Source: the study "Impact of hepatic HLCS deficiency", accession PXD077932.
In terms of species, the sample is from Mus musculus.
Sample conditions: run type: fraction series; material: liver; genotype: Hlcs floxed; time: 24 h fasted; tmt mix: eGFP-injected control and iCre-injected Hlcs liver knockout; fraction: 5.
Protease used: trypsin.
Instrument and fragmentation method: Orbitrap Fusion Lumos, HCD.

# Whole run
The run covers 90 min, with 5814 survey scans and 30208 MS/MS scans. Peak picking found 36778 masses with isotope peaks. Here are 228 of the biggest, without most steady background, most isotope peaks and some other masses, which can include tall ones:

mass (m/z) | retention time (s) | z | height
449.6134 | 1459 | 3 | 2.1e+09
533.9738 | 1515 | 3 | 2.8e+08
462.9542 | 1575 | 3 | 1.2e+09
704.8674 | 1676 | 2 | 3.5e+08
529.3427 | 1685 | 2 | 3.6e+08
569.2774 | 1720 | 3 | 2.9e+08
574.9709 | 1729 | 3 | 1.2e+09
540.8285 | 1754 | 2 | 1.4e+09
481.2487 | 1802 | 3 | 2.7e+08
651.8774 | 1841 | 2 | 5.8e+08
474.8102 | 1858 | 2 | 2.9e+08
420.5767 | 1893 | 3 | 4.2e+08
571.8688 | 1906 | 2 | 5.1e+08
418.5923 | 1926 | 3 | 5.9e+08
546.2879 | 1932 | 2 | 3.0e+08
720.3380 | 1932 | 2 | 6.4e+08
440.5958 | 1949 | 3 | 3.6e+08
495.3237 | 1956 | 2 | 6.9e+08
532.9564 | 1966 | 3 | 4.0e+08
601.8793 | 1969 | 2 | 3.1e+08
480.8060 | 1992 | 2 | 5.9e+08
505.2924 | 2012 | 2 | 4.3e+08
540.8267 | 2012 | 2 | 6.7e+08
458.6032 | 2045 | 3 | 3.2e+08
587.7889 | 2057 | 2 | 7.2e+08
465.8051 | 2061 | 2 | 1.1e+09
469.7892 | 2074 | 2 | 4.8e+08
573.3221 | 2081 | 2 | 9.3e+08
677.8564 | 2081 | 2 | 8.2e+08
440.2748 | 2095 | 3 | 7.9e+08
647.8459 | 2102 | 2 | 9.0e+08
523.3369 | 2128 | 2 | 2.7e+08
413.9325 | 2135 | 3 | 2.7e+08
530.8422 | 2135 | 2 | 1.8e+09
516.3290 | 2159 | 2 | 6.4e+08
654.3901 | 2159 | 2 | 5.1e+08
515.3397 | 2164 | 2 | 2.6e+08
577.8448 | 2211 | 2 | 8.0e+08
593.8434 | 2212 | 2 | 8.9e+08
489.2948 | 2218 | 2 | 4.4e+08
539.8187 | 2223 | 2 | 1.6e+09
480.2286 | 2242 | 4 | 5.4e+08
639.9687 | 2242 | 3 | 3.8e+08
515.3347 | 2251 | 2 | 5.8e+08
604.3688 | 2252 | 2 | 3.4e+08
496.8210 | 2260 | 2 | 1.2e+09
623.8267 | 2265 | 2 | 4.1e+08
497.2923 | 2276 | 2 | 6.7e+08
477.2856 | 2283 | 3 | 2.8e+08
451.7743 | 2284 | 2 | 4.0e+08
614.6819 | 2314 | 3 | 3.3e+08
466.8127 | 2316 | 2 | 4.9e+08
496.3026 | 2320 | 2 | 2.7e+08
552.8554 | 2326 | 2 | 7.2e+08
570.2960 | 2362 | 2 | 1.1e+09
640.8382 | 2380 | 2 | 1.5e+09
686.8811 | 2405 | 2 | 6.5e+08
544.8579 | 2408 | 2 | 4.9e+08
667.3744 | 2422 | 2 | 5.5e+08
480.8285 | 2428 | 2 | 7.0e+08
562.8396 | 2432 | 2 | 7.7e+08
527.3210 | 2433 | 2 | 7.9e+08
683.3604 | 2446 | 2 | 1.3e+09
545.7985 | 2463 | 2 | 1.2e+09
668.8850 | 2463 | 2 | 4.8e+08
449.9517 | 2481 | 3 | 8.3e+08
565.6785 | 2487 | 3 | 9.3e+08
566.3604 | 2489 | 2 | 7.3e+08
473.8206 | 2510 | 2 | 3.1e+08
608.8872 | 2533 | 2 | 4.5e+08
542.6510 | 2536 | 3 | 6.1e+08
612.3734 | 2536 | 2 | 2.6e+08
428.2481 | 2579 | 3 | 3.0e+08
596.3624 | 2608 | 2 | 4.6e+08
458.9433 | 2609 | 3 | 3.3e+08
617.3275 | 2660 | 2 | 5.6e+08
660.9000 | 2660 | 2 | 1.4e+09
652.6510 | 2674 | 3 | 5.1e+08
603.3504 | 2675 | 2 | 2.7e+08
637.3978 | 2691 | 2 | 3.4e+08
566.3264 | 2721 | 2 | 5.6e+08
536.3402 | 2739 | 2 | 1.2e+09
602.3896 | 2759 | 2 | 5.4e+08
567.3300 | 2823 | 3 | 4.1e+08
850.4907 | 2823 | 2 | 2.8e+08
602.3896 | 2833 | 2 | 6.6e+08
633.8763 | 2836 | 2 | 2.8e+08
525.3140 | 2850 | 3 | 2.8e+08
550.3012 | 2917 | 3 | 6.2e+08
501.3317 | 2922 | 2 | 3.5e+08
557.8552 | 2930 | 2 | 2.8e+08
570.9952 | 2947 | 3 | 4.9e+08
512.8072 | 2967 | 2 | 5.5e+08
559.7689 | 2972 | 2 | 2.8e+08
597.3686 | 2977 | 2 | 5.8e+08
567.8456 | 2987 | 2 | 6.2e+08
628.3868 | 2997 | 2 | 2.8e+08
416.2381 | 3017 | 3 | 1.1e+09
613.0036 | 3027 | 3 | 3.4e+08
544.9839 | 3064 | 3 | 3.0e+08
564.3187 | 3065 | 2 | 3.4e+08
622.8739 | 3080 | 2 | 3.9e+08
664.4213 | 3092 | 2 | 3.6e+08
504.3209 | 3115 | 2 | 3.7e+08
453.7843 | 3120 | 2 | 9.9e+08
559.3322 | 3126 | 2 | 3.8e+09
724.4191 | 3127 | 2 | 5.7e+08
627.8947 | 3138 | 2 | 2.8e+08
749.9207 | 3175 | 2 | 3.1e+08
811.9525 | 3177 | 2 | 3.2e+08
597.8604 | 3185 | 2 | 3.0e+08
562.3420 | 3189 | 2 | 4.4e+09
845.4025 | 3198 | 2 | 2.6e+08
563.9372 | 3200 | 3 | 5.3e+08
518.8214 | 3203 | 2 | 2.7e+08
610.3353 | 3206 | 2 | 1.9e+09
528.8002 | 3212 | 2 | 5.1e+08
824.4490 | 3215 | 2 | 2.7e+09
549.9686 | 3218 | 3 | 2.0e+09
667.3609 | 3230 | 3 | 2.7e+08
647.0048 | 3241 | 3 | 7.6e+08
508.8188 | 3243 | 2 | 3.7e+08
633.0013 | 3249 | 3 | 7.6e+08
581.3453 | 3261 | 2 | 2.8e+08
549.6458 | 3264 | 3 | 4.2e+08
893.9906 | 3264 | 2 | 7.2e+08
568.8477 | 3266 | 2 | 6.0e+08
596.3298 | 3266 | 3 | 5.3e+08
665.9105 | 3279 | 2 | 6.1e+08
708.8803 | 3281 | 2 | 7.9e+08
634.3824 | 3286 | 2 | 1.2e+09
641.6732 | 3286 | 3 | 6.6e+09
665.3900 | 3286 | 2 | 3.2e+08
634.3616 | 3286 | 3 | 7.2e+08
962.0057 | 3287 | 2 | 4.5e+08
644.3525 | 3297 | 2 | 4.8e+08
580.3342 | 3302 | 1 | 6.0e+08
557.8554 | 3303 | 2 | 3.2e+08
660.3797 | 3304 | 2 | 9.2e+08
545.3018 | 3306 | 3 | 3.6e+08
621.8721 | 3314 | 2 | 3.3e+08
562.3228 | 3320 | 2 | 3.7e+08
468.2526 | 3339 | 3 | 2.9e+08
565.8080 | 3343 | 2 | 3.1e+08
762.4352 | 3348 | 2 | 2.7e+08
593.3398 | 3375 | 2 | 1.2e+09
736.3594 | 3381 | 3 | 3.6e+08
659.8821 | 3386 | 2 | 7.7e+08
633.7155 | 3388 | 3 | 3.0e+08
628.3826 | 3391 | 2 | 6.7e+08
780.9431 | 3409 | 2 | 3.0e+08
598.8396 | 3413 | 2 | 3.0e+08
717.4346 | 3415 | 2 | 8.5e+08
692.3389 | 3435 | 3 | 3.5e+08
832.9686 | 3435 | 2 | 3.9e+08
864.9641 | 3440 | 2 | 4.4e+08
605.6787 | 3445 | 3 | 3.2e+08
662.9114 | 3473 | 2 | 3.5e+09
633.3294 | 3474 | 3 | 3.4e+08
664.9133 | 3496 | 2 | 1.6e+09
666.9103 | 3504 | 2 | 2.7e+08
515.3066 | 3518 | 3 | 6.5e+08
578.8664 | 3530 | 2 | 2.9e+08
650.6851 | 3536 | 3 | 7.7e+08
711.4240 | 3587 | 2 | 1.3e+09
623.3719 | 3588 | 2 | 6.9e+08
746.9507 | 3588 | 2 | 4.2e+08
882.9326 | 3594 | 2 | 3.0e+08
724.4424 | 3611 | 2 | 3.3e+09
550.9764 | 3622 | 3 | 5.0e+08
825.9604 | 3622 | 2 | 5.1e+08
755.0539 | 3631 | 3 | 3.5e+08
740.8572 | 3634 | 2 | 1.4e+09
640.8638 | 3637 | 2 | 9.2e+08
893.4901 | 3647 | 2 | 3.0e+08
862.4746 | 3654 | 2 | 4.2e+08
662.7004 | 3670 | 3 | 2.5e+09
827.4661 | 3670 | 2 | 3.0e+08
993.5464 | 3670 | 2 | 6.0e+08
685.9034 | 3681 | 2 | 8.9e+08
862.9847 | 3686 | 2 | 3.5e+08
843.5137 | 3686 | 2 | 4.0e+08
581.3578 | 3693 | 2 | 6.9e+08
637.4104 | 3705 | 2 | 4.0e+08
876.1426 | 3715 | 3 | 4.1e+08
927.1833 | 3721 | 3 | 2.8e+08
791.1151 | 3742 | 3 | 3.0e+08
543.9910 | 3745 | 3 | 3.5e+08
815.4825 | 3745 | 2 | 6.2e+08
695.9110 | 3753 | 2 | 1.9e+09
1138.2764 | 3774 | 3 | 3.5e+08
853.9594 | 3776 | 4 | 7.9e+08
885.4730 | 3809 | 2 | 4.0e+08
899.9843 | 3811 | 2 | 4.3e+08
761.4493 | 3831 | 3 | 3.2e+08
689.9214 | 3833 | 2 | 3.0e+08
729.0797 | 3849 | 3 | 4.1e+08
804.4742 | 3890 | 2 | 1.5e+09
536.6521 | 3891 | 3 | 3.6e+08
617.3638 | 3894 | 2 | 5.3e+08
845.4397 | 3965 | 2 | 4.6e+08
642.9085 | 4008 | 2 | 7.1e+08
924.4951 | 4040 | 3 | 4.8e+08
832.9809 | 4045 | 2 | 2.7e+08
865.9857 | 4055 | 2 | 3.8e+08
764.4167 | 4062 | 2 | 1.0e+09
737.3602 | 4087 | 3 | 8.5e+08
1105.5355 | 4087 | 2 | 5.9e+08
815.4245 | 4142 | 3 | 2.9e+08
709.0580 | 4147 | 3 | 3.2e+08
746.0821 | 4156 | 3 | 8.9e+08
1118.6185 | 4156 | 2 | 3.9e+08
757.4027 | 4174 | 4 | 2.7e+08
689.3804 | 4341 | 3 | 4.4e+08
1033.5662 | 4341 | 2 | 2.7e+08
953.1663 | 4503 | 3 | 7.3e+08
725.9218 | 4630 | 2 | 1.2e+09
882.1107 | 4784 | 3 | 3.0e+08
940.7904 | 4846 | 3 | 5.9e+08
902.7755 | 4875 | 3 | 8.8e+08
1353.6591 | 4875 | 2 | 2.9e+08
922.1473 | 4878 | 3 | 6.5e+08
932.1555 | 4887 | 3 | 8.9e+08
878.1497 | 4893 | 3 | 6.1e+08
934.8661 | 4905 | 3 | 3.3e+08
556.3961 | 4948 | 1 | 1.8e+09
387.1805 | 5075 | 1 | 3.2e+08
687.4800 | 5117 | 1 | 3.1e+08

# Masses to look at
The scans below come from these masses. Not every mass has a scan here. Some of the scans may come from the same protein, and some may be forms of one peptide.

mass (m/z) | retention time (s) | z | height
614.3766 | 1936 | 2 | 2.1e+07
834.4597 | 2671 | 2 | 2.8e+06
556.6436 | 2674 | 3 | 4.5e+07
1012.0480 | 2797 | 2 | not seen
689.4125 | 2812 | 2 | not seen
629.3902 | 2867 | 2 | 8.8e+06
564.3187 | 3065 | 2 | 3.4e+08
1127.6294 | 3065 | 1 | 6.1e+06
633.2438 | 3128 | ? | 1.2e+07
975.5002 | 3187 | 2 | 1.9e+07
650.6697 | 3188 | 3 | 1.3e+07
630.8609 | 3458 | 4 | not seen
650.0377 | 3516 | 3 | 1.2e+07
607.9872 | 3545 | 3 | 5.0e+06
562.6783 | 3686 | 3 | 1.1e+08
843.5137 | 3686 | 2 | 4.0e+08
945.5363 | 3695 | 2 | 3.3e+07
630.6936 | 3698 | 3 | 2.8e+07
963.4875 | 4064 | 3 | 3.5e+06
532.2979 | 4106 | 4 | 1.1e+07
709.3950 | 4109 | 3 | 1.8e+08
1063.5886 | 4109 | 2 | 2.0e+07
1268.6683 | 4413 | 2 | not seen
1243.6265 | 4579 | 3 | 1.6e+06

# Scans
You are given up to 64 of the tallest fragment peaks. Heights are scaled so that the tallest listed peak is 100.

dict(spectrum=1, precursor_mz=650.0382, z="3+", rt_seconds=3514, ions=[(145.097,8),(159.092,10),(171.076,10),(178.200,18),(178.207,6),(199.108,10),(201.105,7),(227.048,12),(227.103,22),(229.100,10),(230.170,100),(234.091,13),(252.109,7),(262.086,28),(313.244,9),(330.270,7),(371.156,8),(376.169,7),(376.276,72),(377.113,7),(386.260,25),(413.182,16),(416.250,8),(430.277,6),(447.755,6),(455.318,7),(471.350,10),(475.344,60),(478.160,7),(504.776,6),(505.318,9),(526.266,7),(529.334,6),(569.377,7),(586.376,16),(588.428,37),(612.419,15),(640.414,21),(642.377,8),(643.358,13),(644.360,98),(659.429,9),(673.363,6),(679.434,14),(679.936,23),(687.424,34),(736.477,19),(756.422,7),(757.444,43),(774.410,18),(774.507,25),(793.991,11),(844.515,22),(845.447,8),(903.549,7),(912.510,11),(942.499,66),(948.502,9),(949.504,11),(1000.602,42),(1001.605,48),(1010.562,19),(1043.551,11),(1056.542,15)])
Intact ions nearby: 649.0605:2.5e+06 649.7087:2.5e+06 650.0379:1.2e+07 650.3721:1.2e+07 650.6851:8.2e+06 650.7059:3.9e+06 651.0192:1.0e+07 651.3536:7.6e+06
Matched peaks: y1 (376.276), y2 (475.344), y3 (588.428), y4 (774.507), y5 (903.549), y6 (1000.602), y7++ (679.434), b2 (262.086), b4 (478.160), b6 (948.502), a2 (234.091), precursor-NH3+++ (644.360), int. C(cam)TD (377.113), int. PEW (413.182), int. PEWL (526.266), int. DIK(tmt) (586.376), int. TDIK(tmt) (687.424), Imm-W (159.092), whole tag (230.170), y7++ M+1 (679.936), b6 M+1 (949.504), y6 M+1 (1001.605)
Match: TC(cam)TDIK(tmt)PEWLVK(tmt) (confidence 99%)
Protein: ATP-dependent RNA helicase DHX15 (Dhx15, O35286)

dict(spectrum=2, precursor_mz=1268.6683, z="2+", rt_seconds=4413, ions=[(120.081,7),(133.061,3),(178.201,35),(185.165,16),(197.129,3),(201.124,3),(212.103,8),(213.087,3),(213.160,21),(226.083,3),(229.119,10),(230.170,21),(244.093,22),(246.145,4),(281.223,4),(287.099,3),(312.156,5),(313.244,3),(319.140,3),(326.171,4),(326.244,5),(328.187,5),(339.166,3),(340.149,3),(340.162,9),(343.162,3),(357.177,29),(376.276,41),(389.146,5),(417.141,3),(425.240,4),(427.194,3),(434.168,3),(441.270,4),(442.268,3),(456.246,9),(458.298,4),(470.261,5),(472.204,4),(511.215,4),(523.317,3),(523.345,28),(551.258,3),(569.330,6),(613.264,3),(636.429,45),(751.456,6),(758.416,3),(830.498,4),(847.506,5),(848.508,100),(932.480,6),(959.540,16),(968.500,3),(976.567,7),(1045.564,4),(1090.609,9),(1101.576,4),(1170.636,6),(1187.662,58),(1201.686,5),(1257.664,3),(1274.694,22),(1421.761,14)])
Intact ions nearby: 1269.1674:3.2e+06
Matched peaks: y1 (376.276), y2 (523.345), y3 (636.429), y4 (751.456), y5 (848.508), y6 (976.567), y7 (1090.609), y8 (1187.662), y9 (1274.694), y10 (1421.761), b2 (213.160), b3 (326.244), b4 (441.270), b5 (569.330), b9 (968.500), y5-H2O (830.498), y6-NH3 (959.540), y8-NH3 (1170.636), y9-NH3 (1257.664), a2 (185.165), int. ID-CO (201.124), int. PN (212.103), int. PD (213.087), int. ID (229.119), int. DQ (244.093), int. DNG (287.099), int. NGF (319.140), int. PDL (326.171), int. VID (328.187), int. PNQ (340.162), int. IDN (343.162), int. IDQ (357.177), int. SPNQ (427.194), int. DNGF (434.168), int. VIDQ (456.246), int. IDQI (470.261), int. DQID (472.204), Imm-F (120.081), whole tag (230.170)
Match: LVIDQIDNGFFSPNQPDLFK(tmt) (confidence 99%)
Protein: Glycogen phosphorylase, liver form (Pygl, Q9ET01)

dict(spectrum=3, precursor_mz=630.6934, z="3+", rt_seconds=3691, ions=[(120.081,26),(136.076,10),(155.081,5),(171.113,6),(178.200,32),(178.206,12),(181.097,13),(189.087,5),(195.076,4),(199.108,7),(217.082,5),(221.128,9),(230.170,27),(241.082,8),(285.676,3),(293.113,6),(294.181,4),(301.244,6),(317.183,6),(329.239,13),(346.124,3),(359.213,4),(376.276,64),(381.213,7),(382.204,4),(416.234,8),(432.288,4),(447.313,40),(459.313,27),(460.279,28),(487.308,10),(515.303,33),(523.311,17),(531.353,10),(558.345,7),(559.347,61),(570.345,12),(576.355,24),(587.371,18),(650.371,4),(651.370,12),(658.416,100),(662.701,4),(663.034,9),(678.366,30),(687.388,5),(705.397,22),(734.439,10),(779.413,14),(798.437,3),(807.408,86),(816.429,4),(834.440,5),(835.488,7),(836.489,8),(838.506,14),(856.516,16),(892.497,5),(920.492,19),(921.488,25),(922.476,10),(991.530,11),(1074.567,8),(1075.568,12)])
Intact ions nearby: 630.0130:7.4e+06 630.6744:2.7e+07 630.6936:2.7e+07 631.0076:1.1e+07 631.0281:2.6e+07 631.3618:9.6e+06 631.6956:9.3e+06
Matched peaks: y1 (376.276), y2 (447.313), y3 (576.355), y4 (705.397), y5 (834.440), b1 (329.239), b2 (460.279), b3 (559.347), b4 (658.416), b6 (856.516), y3-H2O (558.345), y4-H2O (687.388), y5-H2O (816.429), b6-H2O (838.506), a1 (301.244), a2 (432.288), a3 (531.353), int. PT-CO (171.113), int. PT-H2O (181.097), int. SE-CO (189.087), int. PT (199.108), int. SE (217.082), int. SEE (346.124), whole tag (230.170)
Match: (tmt)-VMVVPTLSEEEAK(tmt) (confidence 99%)
Protein: Peroxiredoxin-6 (Prdx6, O08709)

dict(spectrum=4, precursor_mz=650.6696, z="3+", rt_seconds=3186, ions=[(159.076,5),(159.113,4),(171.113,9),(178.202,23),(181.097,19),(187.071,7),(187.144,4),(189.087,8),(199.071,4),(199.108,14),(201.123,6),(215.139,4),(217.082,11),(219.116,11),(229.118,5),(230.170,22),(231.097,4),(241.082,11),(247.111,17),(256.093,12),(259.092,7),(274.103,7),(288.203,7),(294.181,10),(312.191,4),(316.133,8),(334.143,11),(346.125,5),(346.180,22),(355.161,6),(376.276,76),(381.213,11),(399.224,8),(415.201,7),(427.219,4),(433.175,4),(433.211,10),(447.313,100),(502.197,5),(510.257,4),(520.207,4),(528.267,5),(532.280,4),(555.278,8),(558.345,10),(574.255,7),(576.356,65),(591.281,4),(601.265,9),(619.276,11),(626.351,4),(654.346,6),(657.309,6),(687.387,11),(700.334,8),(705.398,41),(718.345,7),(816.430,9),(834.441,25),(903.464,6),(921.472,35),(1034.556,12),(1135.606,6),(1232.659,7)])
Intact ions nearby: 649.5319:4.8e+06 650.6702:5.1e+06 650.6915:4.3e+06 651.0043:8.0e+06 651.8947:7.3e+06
Compared with scan 3, the neutral mass is about 59.93 Da heavier. Recurring here: that scan's y1, y2, y3, y4 and y5. Shifted by that mass: that scan's b2 to 520.207 (b5 here), b3 to 619.276 (b6 here), b4 to 718.345 (b7 here).
Matched peaks: y1 (376.276), y2 (447.313), y3 (576.356), y4 (705.398), y5 (834.441), y6 (921.472), y7 (1034.556), y8 (1135.606), y9 (1232.659), b2 (187.071), b3 (274.103), b5 (520.207), b6 (619.276), b7 (718.345), y3-H2O (558.345), y4-H2O (687.387), y5-H2O (816.430), y6-H2O (903.464), b3-H2O (256.093), b4-H2O (355.161), b5-H2O (502.197), b6-CH4SO (555.278), b6-H2O (601.265), b7-CH4SO (654.346), b7-H2O (700.334), a2 (159.076), a6 (591.281), int. PT-CO (171.113), int. PT-H2O (181.097), int. TL-CO (187.144), int. ES-CO (189.087), int. ES-H2O (199.071), int. PT (199.108), int. LS (201.123), int. TL (215.139), int. ES (217.082), int. VM(ox)-CO (219.116), int. EE-CO (231.097), int. EE-H2O (241.082), int. VM(ox) (247.111), int. EE (259.092), int. PTL-H2O (294.181), int. PTL (312.191), int. SVM(ox)-H2O (316.133), int. SVM(ox) (334.143), int. SEE (346.125), int. VM(ox)V (346.180), int. PTLS (399.224), int. SVM(ox)V (433.211), int. PTLSE (528.267), int. PTLSEE (657.309), whole tag (230.170)
Match: GESVM(ox)VVPTLSEEEAK(tmt) (confidence 99%)
Protein: Peroxiredoxin-6 (Prdx6, O08709)

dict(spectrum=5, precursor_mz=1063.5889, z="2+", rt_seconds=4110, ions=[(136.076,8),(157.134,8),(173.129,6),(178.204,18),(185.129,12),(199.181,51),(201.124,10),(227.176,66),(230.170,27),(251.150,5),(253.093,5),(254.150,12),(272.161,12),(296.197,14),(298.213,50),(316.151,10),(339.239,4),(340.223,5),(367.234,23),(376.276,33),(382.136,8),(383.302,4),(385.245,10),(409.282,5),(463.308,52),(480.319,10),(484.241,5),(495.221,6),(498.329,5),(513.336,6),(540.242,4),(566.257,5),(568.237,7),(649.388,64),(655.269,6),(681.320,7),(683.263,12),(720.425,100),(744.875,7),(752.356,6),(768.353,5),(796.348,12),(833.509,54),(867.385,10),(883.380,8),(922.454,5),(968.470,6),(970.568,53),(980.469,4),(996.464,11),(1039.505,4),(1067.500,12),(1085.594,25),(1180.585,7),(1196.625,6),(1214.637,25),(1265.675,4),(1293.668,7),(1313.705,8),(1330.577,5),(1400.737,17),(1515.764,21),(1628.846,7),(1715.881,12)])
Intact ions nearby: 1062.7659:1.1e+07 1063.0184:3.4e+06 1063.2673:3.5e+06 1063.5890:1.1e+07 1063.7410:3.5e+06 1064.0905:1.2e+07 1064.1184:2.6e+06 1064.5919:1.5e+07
Matched peaks: y1 (376.276), y2 (463.308), y3 (649.388), y4 (720.425), y5 (833.509), y6 (970.568), y7 (1085.594), y8 (1214.637), y9 (1313.705), y10 (1400.737), y11 (1515.764), y12 (1628.846), y13 (1715.881), b2 (227.176), b3 (298.213), b5 (498.329), b12 (1293.668), y8-H2O (1196.625), b5-H2O (480.319), a2 (199.181), a12 (1265.675), int. IA-CO (157.134), int. LS-CO (173.129), int. IA (185.129), int. LS (201.124), int. HL (251.150), int. DH (253.093), int. ALS-H2O (254.150), int. ALS (272.161), int. SID (316.151), int. EDH (382.136), int. IALS (385.245), int. EDHL (495.221), whole tag (230.170)
Match: LIALSIDSVEDHLAWSK(tmt) (confidence 99%)
Protein: Peroxiredoxin-6 (Prdx6, O08709)

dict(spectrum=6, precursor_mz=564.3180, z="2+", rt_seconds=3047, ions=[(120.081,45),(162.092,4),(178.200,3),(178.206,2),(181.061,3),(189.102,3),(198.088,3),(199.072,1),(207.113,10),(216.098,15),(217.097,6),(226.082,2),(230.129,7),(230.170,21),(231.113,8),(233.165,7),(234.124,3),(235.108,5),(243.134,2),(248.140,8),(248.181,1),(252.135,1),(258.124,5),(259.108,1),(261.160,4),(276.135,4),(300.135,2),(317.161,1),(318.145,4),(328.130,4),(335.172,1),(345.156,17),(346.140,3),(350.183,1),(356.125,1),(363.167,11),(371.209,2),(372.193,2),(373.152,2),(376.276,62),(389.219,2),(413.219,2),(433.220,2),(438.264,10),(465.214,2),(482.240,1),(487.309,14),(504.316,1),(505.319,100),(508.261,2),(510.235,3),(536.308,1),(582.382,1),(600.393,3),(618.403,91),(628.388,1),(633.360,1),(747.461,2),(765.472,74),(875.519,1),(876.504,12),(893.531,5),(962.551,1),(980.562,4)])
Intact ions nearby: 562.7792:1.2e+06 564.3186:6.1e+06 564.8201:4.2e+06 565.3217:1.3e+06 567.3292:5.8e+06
Matched peaks: y1 (376.276), y2 (505.319), y3 (618.403), y4 (765.472), y5 (893.531), y6 (980.562), b2 (235.108), b3 (363.167), b4 (510.235), y2-H2O (487.309), y3-H2O (600.393), y4-H2O (747.461), y5-H2O (875.519), y5-NH3 (876.504), y5-H2O++ (438.264), y6-H2O (962.551), b2-H2O (217.097), b3-H2O (345.156), b3-NH3 (346.140), a2 (207.113), a3 (335.172), a4 (482.240), int. SQ-H2O (198.088), int. SQ (216.098), int. FL-CO (233.165), int. LE (243.134), int. QF-CO (248.140), int. FL (261.160), int. QF (276.135), int. QFL (389.219), Imm-F (120.081), whole tag (230.170)
Match: FSQFLEK(tmt) (confidence 99%)
Protein: Glycogen phosphorylase, liver form (Pygl, Q9ET01)

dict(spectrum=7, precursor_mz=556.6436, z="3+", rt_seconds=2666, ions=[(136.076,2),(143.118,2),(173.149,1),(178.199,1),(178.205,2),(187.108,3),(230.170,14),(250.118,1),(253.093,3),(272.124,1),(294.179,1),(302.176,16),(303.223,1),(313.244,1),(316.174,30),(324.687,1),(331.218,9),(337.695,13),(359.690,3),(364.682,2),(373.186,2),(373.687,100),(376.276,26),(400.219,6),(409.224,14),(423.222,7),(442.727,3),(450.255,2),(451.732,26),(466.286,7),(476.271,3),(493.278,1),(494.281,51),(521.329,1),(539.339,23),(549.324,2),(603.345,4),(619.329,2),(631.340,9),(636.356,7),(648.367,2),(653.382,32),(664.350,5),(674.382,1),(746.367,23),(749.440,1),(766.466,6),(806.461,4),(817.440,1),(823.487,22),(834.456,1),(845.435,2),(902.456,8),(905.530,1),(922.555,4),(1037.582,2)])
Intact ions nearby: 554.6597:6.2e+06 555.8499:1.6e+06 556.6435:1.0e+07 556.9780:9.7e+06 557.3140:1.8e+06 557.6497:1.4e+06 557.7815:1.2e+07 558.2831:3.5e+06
Matched peaks: y1 (376.276), y2 (539.339), y3 (653.382), y4 (766.466), y5 (823.487), y6 (922.555), y7 (1037.582), b1 (331.218), b2 (494.281), b3 (631.340), b3++ (316.174), b4 (746.367), b4++ (373.687), b5 (845.435), b5++ (423.222), b6 (902.456), b6++ (451.732), y2-H2O (521.329), y3-NH3 (636.356), y4-NH3 (749.440), y5-NH3 (806.461), y6-NH3 (905.530), b2-H2O (476.271), b4-H2O++ (364.682), b6-H2O++ (442.727), a1 (303.223), a2 (466.286), a3 (603.345), a5 (817.440), precursor++ (834.456), int. HD (253.093), int. DVG (272.124), Imm-Y (136.076), whole tag (230.170)
Match: (tmt)-TYHDVGLNYK(tmt) (confidence 99%)
Protein: Protein NDRG2 (Ndrg2, Q9QYG0)

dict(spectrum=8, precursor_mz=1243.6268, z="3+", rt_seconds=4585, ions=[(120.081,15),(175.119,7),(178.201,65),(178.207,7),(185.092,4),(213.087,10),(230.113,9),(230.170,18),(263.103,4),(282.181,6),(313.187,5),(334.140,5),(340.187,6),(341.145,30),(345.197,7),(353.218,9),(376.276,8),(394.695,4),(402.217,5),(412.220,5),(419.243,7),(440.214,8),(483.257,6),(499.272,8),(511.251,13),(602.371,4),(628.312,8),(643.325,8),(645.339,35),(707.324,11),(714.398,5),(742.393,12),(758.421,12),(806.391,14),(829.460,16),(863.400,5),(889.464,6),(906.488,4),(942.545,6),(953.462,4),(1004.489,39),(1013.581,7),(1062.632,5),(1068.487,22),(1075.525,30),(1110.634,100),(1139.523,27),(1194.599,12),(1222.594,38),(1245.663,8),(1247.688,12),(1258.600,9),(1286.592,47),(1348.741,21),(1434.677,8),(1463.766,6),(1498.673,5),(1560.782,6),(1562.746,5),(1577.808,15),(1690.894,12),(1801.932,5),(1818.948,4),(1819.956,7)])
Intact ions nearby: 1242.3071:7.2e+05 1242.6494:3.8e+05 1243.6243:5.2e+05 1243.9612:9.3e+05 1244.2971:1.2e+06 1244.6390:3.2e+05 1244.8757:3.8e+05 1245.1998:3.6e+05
Matched peaks: y1 (175.119), y3 (419.243), y5 (645.339), y6 (758.421), y7 (829.460), y8 (942.545), y9 (1013.581), y10 (1110.634), y11 (1247.688), y12 (1348.741), y13 (1463.766), y14 (1577.808), y15 (1690.894), y16 (1818.948), b1 (345.197), b2 (402.217), b5 (707.324), b6 (806.391), b7 (953.462), b8 (1068.487), b9 (1139.523), b10 (1286.592), b12 (1498.673), y5-NH3 (628.312), y14-NH3 (1560.782), y16-NH3 (1801.932), b5-CH4SO (643.325), b6-CH4SO (742.393), b7-CH4SO (889.464), b8-CH4SO (1004.489), b9-CH4SO (1075.525), b10-CH4SO (1222.594), b12-CH4SO (1434.677), a10 (1258.600), int. PD-CO (185.092), int. PD (213.087), int. FD (263.103), int. PAL (282.181), int. AIQ (313.187), int. FDA (334.140), int. IPE (340.187), int. PDQ (341.145), int. PALA (353.218), int. PDQV (440.214), int. PDQVA (511.251), Imm-F (120.081), whole tag (230.170), y16 M+1 (1819.956)
Match: (tmt)-DGM(ox)GTVFDAFPDQVAIQLNDTHPALAIPELMR with an M+1 precursor (confidence 99%)
Protein: Glycogen phosphorylase, liver form (Pygl, Q9ET01)

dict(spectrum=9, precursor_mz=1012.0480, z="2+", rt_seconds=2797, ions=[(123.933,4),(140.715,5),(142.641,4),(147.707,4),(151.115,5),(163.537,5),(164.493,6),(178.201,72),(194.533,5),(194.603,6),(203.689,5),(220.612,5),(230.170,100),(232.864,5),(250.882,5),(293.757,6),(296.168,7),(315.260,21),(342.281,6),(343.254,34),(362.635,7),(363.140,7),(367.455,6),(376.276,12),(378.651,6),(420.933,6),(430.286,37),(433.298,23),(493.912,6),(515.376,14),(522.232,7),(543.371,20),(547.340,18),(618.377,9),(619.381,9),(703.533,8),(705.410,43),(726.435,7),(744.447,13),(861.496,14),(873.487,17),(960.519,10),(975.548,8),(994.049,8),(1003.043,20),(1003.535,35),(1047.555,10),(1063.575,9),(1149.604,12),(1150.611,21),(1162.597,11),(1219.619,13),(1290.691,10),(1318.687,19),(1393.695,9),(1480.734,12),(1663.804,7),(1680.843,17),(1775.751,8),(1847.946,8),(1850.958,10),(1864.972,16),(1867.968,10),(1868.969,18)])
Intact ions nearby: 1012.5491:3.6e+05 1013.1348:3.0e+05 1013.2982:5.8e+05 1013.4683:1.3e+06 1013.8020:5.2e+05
Matched peaks: y1 (376.276), y2 (433.298), y3 (547.340), y4 (618.377), y5 (705.410), y7 (861.496), y8 (975.548), y10 (1149.604), b1 (343.254), b2 (430.286), b3 (543.371), b5 (744.447), b6 (873.487), b7 (960.519), b8 (1047.555), b5-H2O (726.435), a1 (315.260), a3 (515.376), precursor-NH3++ (1003.043), whole tag (230.170), y4 M+1 (619.381), y10 M+1 (1150.611)
Match: (tmt)-ISLSNESSNGVSANGK(tmt) with an M+1 precursor (confidence 95%)
Protein: Glycogen phosphorylase, liver form (Pygl, Q9ET01)

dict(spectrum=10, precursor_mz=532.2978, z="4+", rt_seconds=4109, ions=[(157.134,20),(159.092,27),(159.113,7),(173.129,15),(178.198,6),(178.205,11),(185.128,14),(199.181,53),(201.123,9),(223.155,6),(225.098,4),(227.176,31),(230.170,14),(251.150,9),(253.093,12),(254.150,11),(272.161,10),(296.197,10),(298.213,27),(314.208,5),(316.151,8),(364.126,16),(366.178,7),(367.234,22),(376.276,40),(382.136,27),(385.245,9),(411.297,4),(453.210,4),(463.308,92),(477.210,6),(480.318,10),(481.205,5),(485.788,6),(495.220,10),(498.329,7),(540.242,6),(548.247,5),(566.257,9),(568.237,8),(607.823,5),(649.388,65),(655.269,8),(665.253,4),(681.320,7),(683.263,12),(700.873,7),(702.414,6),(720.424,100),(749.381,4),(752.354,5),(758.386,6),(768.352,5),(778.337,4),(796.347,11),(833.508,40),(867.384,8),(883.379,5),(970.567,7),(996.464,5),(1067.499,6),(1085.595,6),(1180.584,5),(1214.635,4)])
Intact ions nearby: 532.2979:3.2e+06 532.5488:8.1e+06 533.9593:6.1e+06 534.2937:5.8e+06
Same neutral mass as scan 5, at another charge and at about the same time. Recurring here: that scan's y1, y2, y3, y4, y5, y6, y7 and y8.
Matched peaks: y1 (376.276), y2 (463.308), y3 (649.388), y4 (720.424), y5 (833.508), y6 (970.567), y6++ (485.788), y7 (1085.595), y8 (1214.635), y8++ (607.823), y10++ (700.873), y11++ (758.386), b2 (227.176), b3 (298.213), b4 (411.297), b5 (498.329), y2-H2O++ (223.155), y4-H2O (702.414), y11-H2O++ (749.381), b5-H2O (480.318), a2 (199.181), int. IA-CO (157.134), int. LS-CO (173.129), int. IA (185.128), int. LS (201.123), int. DH-CO (225.098), int. HL (251.150), int. DH (253.093), int. ALS-H2O (254.150), int. ALS (272.161), int. LSI-H2O (296.197), int. LSI (314.208), int. SID (316.151), int. EDH-H2O (364.126), int. DHL (366.178), int. EDH (382.136), int. IALS (385.245), int. VEDH (481.205), int. EDHL (495.220), Imm-W (159.092), whole tag (230.170)
Match: LIALSIDSVEDHLAWSK(tmt) (confidence 99%)
Protein: Peroxiredoxin-6 (Prdx6, O08709)

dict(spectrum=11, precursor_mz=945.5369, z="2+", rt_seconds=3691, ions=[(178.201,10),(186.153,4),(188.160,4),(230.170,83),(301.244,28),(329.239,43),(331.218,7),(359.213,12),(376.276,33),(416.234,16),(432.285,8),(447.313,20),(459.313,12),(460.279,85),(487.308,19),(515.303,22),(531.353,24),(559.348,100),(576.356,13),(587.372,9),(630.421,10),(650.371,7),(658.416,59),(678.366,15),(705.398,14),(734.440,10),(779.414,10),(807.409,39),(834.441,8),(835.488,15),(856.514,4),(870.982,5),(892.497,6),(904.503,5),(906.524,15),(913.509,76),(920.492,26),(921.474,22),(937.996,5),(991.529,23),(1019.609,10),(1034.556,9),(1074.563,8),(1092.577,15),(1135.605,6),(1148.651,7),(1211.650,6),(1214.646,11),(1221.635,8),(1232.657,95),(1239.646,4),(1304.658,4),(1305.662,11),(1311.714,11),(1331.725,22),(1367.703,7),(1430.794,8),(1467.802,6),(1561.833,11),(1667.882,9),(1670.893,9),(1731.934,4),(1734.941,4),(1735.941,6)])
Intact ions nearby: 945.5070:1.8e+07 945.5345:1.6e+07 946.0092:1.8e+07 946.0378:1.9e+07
Same neutral mass as scan 3, in a different charge state and at about the same time. Recurring here: that scan's b3, b4, b6, y1, y2, y3, y4 and y5.
Matched peaks: y1 (376.276), y2 (447.313), y3 (576.356), y4 (705.398), y5 (834.441), y6 (921.474), y7 (1034.556), y8 (1135.605), y9 (1232.657), y10 (1331.725), y11 (1430.794), y12 (1561.833), b1 (329.239), b2 (460.279), b3 (559.348), b4 (658.416), b6 (856.514), y9-H2O (1214.646), a1 (301.244), a2 (432.285), a3 (531.353), a4 (630.421), whole tag (230.170)
Match: (tmt)-VMVVPTLSEEEAK(tmt) (confidence 99%)
Protein: Peroxiredoxin-6 (Prdx6, O08709)

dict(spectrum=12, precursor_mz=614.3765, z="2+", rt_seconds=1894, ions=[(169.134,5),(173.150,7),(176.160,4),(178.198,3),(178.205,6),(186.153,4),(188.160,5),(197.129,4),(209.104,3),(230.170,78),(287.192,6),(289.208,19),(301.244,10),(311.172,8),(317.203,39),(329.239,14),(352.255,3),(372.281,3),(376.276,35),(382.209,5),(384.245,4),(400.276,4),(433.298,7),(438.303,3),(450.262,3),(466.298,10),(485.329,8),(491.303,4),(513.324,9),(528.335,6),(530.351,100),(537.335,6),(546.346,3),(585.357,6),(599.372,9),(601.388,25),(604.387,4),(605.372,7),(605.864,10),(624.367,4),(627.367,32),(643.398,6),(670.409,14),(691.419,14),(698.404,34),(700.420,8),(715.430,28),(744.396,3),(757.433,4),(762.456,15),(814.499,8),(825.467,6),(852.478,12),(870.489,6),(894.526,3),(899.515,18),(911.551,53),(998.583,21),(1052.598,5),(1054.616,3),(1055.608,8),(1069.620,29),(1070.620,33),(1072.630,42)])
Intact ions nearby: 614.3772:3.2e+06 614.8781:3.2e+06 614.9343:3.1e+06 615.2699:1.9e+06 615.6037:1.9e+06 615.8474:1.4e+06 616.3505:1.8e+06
Matched peaks: y1 (376.276), y2 (433.298), y3 (530.351), y4 (601.388), y5 (715.430), y6 (814.499), y7 (911.551), b1 (317.203), b3 (513.324), b4 (627.367), b5 (698.404), b7 (852.478), y7-NH3 (894.526), a1 (289.208), a3 (485.329), a4 (599.372), a5 (670.409), precursor-H2O++ (605.372), precursor-NH3++ (605.864), int. PV-CO (169.134), int. PV (197.129), int. PVN (311.172), int. PVNA (382.209), whole tag (230.170)
Match: (tmt)-SPVNAPGK(tmt) (confidence 99%)
Protein: Molybdenum cofactor sulfurase (Mocos, Q14CH1)

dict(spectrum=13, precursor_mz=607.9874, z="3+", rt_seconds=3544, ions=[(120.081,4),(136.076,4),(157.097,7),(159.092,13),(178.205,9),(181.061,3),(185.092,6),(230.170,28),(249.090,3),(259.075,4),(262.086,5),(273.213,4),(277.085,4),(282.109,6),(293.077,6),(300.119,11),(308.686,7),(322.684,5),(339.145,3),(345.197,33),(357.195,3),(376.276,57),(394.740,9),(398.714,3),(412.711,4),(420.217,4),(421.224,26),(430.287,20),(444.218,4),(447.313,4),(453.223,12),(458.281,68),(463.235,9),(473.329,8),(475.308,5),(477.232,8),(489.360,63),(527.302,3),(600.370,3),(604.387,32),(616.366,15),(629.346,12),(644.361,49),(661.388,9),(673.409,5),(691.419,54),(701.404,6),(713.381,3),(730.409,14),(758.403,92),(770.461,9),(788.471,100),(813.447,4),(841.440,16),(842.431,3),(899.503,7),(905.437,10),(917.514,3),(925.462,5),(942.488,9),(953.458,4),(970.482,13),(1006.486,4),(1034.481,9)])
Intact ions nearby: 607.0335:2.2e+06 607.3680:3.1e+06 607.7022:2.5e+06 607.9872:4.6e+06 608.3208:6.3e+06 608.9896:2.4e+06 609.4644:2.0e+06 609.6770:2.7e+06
Matched peaks: y1 (376.276), y2 (489.360), y3 (604.387), y4 (691.419), y5 (788.471), y5++ (394.740), y6 (917.514), b1 (345.197), b2 (458.281), b3 (644.361), b4 (758.403), b5 (905.437), b6 (1034.481), y4-H2O (673.409), y5-H2O (770.461), y6-H2O (899.503), b5-CH4SO (841.440), b6-CH4SO (970.482), a2 (430.287), a3 (616.366), a4 (730.409), a6 (1006.486), int. PS-CO (157.097), int. PS (185.092), int. M(ox)E-CO (249.090), int. M(ox)E-H2O (259.075), int. NM(ox) (262.086), int. M(ox)E (277.085), int. PSD-H2O (282.109), int. PSD (300.119), Imm-W (159.092), whole tag (230.170)
Match: (tmt)-DIWNM(ox)EPSDLK(tmt) (confidence 99%)
Protein: Glycogen phosphorylase, liver form (Pygl, Q9ET01)

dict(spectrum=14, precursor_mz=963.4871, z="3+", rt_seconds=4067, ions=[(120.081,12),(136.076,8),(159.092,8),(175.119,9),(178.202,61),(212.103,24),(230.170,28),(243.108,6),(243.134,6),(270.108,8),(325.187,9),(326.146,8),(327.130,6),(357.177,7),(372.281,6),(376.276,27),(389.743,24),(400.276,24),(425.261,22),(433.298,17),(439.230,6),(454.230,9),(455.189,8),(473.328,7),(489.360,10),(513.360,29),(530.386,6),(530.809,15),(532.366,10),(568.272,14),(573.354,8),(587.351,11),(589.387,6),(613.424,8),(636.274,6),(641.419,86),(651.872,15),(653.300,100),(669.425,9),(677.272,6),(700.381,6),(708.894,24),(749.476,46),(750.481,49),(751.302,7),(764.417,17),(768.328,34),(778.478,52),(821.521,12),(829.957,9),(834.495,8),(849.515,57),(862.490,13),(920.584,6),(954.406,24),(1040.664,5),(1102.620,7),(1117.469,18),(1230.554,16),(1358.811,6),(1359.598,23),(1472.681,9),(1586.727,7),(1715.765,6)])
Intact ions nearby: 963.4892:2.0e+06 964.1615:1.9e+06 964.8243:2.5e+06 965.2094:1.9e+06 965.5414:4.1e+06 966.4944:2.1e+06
Matched peaks: y1 (175.119), y5 (653.300), y6 (768.328), y7 (954.406), y8 (1117.469), y9 (1230.554), y10 (1359.598), y11 (1472.681), y12 (1586.727), y13 (1715.765), b2 (400.276), b3 (513.360), b4 (641.419), b5 (778.478), b5++ (389.743), b6 (849.515), b6++ (425.261), b8++ (530.809), b9++ (587.351), b10++ (651.872), b11++ (708.894), b13++ (829.957), y5-NH3 (636.274), y6-NH3 (751.302), b11-NH3++ (700.381), a2 (372.281), a4 (613.424), a5 (750.481), a6 (821.521), int. PN (212.103), int. LE (243.134), int. PNL (325.187), int. NLE (357.177), int. PNLE (454.230), int. PNLEN (568.272), Imm-Y (136.076), Imm-W (159.092), whole tag (230.170)
Match: (tmt)-GIIQHAPNLENIELYWN(deam)SYNNR (confidence 98%)
Protein: Protein NDRG2 (Ndrg2, Q9QYG0)

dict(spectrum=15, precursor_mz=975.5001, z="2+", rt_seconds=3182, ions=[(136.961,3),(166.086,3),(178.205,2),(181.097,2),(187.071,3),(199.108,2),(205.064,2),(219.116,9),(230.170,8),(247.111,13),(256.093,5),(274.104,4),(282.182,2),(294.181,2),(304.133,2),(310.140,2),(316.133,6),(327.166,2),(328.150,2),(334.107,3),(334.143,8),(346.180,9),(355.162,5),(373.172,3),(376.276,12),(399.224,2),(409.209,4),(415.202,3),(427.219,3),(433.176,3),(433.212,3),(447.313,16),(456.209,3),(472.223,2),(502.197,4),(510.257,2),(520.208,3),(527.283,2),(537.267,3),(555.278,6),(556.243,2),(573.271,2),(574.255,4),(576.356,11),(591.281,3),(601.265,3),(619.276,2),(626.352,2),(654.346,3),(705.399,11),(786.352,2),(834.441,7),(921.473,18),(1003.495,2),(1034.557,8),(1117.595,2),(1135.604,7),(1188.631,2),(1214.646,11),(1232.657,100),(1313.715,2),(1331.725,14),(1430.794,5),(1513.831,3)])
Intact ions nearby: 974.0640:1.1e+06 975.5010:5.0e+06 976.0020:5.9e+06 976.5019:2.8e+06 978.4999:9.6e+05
The same neutral mass as scan 4, in a different charge state and at about the same time. The peaks in common include scan 4's y2, y3, y4, y5, y6, y7, y8 and y9.
Matched peaks: y1 (376.276), y2 (447.313), y3 (576.356), y4 (705.399), y5 (834.441), y6 (921.473), y7 (1034.557), y8 (1135.604), y9 (1232.657), y10 (1331.725), y11 (1430.794), b2 (187.071), b3 (274.104), b4 (373.172), b5 (520.208), b6 (619.276), y8-H2O (1117.595), y9-H2O (1214.646), y10-H2O (1313.715), y12-CH4SO (1513.831), b3-H2O (256.093), b4-H2O (355.162), b5-CH4SO (456.209), b5-H2O (502.197), b6-CH4SO (555.278), b6-H2O (601.265), b7-CH4SO (654.346), a6 (591.281), int. PT-H2O (181.097), int. PT (199.108), int. VM(ox)-CO (219.116), int. VM(ox) (247.111), int. SVM(ox)-H2O (316.133), int. SVM(ox) (334.143), int. VM(ox)V (346.180), int. PTLS (399.224), int. SVM(ox)V (433.212), whole tag (230.170)
Match: GESVM(ox)VVPTLSEEEAK(tmt) (confidence 99%)
Protein: Peroxiredoxin-6 (Prdx6, O08709)

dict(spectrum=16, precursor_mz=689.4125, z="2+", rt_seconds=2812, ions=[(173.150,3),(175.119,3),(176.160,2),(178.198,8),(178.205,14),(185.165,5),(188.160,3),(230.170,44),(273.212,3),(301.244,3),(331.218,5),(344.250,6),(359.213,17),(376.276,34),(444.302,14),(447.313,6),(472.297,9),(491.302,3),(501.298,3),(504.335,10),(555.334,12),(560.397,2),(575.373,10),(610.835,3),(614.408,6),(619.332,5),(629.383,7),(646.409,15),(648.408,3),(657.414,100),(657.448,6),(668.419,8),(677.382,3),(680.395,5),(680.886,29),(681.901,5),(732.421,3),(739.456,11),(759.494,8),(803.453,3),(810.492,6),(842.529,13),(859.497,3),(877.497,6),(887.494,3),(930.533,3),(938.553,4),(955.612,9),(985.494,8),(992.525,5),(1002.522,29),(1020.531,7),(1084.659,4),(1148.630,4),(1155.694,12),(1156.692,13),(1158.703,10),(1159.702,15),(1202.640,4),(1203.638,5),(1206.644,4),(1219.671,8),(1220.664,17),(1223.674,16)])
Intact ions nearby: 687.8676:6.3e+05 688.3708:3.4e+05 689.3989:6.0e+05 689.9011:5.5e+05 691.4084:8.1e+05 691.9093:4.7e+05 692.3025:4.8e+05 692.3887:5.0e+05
Matched peaks: y1 (376.276), y2 (504.335), y3 (575.373), y4 (646.409), y5 (759.494), b1 (359.213), b2 (472.297), b3 (619.332), b4 (732.421), b5 (803.453), y4-NH3 (629.383), y6-CH4SO (842.529), y7-CH4SO (955.612), b3-CH4SO (555.334), b4-CH4SO (668.419), b5-CH4SO (739.456), b6-CH4SO (810.492), b7-CH4SO (938.553), a1 (331.218), a2 (444.302), precursor-CH4SO++ (657.414), whole tag (230.170)
Match: (tmt)-EIM(ox)IAAQK(tmt) (confidence 99%)
Protein: Cytochrome c oxidase subunit 5B, mitochondrial (Cox5b, P19536)

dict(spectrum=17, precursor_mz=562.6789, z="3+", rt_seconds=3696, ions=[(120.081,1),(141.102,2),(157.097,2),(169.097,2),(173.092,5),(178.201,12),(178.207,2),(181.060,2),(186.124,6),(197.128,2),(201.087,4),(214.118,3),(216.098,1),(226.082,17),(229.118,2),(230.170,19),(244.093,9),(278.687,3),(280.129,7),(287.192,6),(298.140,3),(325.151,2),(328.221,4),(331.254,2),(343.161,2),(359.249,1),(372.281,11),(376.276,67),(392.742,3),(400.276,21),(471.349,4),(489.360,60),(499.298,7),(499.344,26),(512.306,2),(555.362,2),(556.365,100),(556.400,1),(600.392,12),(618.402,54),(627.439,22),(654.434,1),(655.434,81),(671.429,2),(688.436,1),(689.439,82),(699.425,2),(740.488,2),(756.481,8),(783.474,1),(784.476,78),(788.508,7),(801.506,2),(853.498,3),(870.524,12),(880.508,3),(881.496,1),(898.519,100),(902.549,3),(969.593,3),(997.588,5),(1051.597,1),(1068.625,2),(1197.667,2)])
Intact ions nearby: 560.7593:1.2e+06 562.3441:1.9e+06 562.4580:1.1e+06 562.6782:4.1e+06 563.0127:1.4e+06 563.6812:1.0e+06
Matched peaks: y1 (376.276), y2 (489.360), y3 (618.402), y4 (689.439), y5 (788.508), y6 (902.549), b1 (287.192), b2 (400.276), b3 (499.344), b4 (556.365), b5 (655.434), b6 (784.476), b7 (898.519), b8 (997.588), b9 (1068.625), b10 (1197.667), y1-NH3 (359.249), y3-H2O (600.392), y4-H2O (671.429), b7-H2O (880.508), b7-NH3 (881.496), b9-NH3 (1051.597), a2 (372.281), a3 (471.349), a5 (627.439), a6 (756.481), a7 (870.524), a8 (969.593), int. VG (157.097), int. AE-CO (173.092), int. NV-CO (186.124), int. AE (201.087), int. NV (214.118), int. EN-CO (216.098), int. EN-H2O (226.082), int. VE (229.118), int. EN (244.093), int. VEN-H2O (325.151), int. VEN (343.161), whole tag (230.170)
Match: (tmt)-GIVGVENVAELK(tmt) (confidence 99%)
Protein: Glycogen phosphorylase, liver form (Pygl, Q9ET01)

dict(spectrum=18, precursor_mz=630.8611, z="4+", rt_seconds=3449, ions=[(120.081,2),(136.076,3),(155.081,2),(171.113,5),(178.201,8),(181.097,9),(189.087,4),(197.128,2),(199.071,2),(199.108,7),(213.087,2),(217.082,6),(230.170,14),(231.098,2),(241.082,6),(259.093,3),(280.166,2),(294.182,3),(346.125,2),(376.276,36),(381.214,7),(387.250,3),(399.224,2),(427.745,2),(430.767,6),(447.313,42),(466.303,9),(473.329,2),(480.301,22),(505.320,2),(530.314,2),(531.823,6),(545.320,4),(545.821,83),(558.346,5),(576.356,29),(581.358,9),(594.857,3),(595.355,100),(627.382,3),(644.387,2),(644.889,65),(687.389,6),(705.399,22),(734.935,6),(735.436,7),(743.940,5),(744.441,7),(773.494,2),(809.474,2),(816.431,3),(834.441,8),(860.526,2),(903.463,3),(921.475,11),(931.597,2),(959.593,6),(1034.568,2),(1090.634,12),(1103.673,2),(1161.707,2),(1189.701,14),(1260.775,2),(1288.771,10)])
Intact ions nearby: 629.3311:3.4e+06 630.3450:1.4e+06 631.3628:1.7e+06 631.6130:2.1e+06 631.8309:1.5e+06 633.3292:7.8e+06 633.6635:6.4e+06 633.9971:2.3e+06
Against scan 11, the neutral mass is about 630.36 Da heavier. The peaks in common include scan 11's y1, y2, y3, y4, y5 and y6. Shifted by that mass: scan 11's b1 to 959.593 (b5 here), b2 to 1090.634 (b6 here), b3 to 1189.701 (b7 here), b4 to 1288.771 (b8 here).
Matched peaks: y1 (376.276), y2 (447.313), y3 (576.356), y4 (705.399), y5 (834.441), y6 (921.475), b3 (773.494), b3++ (387.250), b4 (860.526), b4++ (430.767), b5 (959.593), b5++ (480.301), b6 (1090.634), b6++ (545.821), b7 (1189.701), b7++ (595.355), b8 (1288.771), b8++ (644.889), b10++ (743.940), y3-H2O (558.346), y3-NH3++ (280.166), y4-H2O (687.389), y5-H2O (816.431), y6-H2O (903.463), b10-H2O++ (734.935), a5 (931.597), a7 (1161.707), a8 (1260.775), int. PT-CO (171.113), int. PT-H2O (181.097), int. ES-CO (189.087), int. VP (197.128), int. ES-H2O (199.071), int. PT (199.108), int. ES (217.082), int. EE-CO (231.098), int. EE-H2O (241.082), int. EE (259.093), int. SEE (346.125), int. PTLS (399.224), whole tag (230.170), b10-H2O++ M+1 (735.436), b10++ M+1 (744.441)
Match: (tmt)-K(tmt)GESVMVVPTLSEEEAK(tmt) (confidence 99%)
Protein: Peroxiredoxin-6 (Prdx6, O08709)

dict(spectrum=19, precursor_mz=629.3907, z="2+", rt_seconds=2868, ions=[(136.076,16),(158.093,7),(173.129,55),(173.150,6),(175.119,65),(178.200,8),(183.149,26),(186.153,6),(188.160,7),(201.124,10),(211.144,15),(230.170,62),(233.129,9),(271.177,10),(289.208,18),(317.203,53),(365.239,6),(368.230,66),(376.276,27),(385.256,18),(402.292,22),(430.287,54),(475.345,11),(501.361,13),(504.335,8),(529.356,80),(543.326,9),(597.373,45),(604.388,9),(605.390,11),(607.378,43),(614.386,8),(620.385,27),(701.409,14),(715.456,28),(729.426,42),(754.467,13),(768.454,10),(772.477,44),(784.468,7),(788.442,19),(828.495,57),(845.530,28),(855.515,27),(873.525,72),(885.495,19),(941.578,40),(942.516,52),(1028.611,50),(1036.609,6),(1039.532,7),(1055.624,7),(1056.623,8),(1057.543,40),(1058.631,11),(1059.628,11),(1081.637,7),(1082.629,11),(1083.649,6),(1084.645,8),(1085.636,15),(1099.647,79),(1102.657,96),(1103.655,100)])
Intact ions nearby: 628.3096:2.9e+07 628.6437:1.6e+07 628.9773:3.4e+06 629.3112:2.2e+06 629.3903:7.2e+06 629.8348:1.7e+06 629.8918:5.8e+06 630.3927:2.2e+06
Matched peaks: y1 (175.119), y7 (828.495), y8 (941.578), b1 (317.203), b2 (430.287), y1-NH3 (158.093), a1 (289.208), a2 (402.292), precursor-H2O++ (620.385), whole tag (230.170)
Match: (tmt)-SLLEGLLQR (confidence 55%)
Protein: Beta-adrenergic receptor kinase 1 (Grk2, Q99MK8) (or a close relative), if the peptide is right

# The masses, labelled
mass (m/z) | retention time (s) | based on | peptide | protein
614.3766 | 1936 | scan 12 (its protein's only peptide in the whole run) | (tmt)-SPVNAPGK(tmt) | Mocos (rests on one peptide)
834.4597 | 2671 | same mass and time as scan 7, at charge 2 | (tmt)-TYHDVGLNYK(tmt) | Ndrg2
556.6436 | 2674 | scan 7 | (tmt)-TYHDVGLNYK(tmt) | Ndrg2
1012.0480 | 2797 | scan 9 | (tmt)-ISLSNESSNGVSANGK(tmt) with an M+1 precursor | Pygl
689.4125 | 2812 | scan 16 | (tmt)-EIM(ox)IAAQK(tmt) | Cox5b
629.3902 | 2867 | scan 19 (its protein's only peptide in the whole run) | (tmt)-SLLEGLLQR (uncertain) | Grk2 (or a close relative), if the peptide is right (rests on one peptide)
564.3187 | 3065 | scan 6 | FSQFLEK(tmt) | Pygl
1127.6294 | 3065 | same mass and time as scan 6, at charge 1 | FSQFLEK(tmt) | Pygl
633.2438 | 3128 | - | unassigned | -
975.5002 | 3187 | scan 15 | GESVM(ox)VVPTLSEEEAK(tmt) | Prdx6
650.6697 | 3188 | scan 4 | GESVM(ox)VVPTLSEEEAK(tmt) | Prdx6
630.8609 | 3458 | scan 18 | (tmt)-K(tmt)GESVMVVPTLSEEEAK(tmt) | Prdx6
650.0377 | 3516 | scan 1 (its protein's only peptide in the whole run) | TC(cam)TDIK(tmt)PEWLVK(tmt) | Dhx15 (rests on one peptide)
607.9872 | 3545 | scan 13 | (tmt)-DIWNM(ox)EPSDLK(tmt) | Pygl
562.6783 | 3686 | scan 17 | (tmt)-GIVGVENVAELK(tmt) | Pygl
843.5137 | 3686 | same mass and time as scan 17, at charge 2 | (tmt)-GIVGVENVAELK(tmt) | Pygl
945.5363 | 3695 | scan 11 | (tmt)-VMVVPTLSEEEAK(tmt) | Prdx6
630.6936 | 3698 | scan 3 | (tmt)-VMVVPTLSEEEAK(tmt) | Prdx6
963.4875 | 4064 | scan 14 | (tmt)-GIIQHAPNLENIELYWN(deam)SYNNR | Ndrg2
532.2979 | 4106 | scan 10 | LIALSIDSVEDHLAWSK(tmt) | Prdx6
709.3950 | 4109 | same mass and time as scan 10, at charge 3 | LIALSIDSVEDHLAWSK(tmt) | Prdx6
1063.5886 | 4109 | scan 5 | LIALSIDSVEDHLAWSK(tmt) | Prdx6
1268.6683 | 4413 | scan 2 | LVIDQIDNGFFSPNQPDLFK(tmt) | Pygl
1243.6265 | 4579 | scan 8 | (tmt)-DGM(ox)GTVFDAFPDQVAIQLNDTHPALAIPELMR with an M+1 precursor | Pygl

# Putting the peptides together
- Scans 2, 6, 8, 9, 13 and 17: 6 peptides of Glycogen phosphorylase, liver form (Pygl, Q9ET01). These scans cover residues 18-29, 321-352, 546-552, 741-760 and 824-850 of its 850 residues.
- Scans 3, 4, 5, 10, 11, 15 and 18: 4 peptides of Peroxiredoxin-6 (Prdx6, O08709). These scans cover residues 68-84 and 183-199 of its 224 residues.
- Scans 7 and 14: 2 peptides of Protein NDRG2 (Ndrg2, Q9QYG0). These scans cover residues 67-76 and 219-240 of its 371 residues.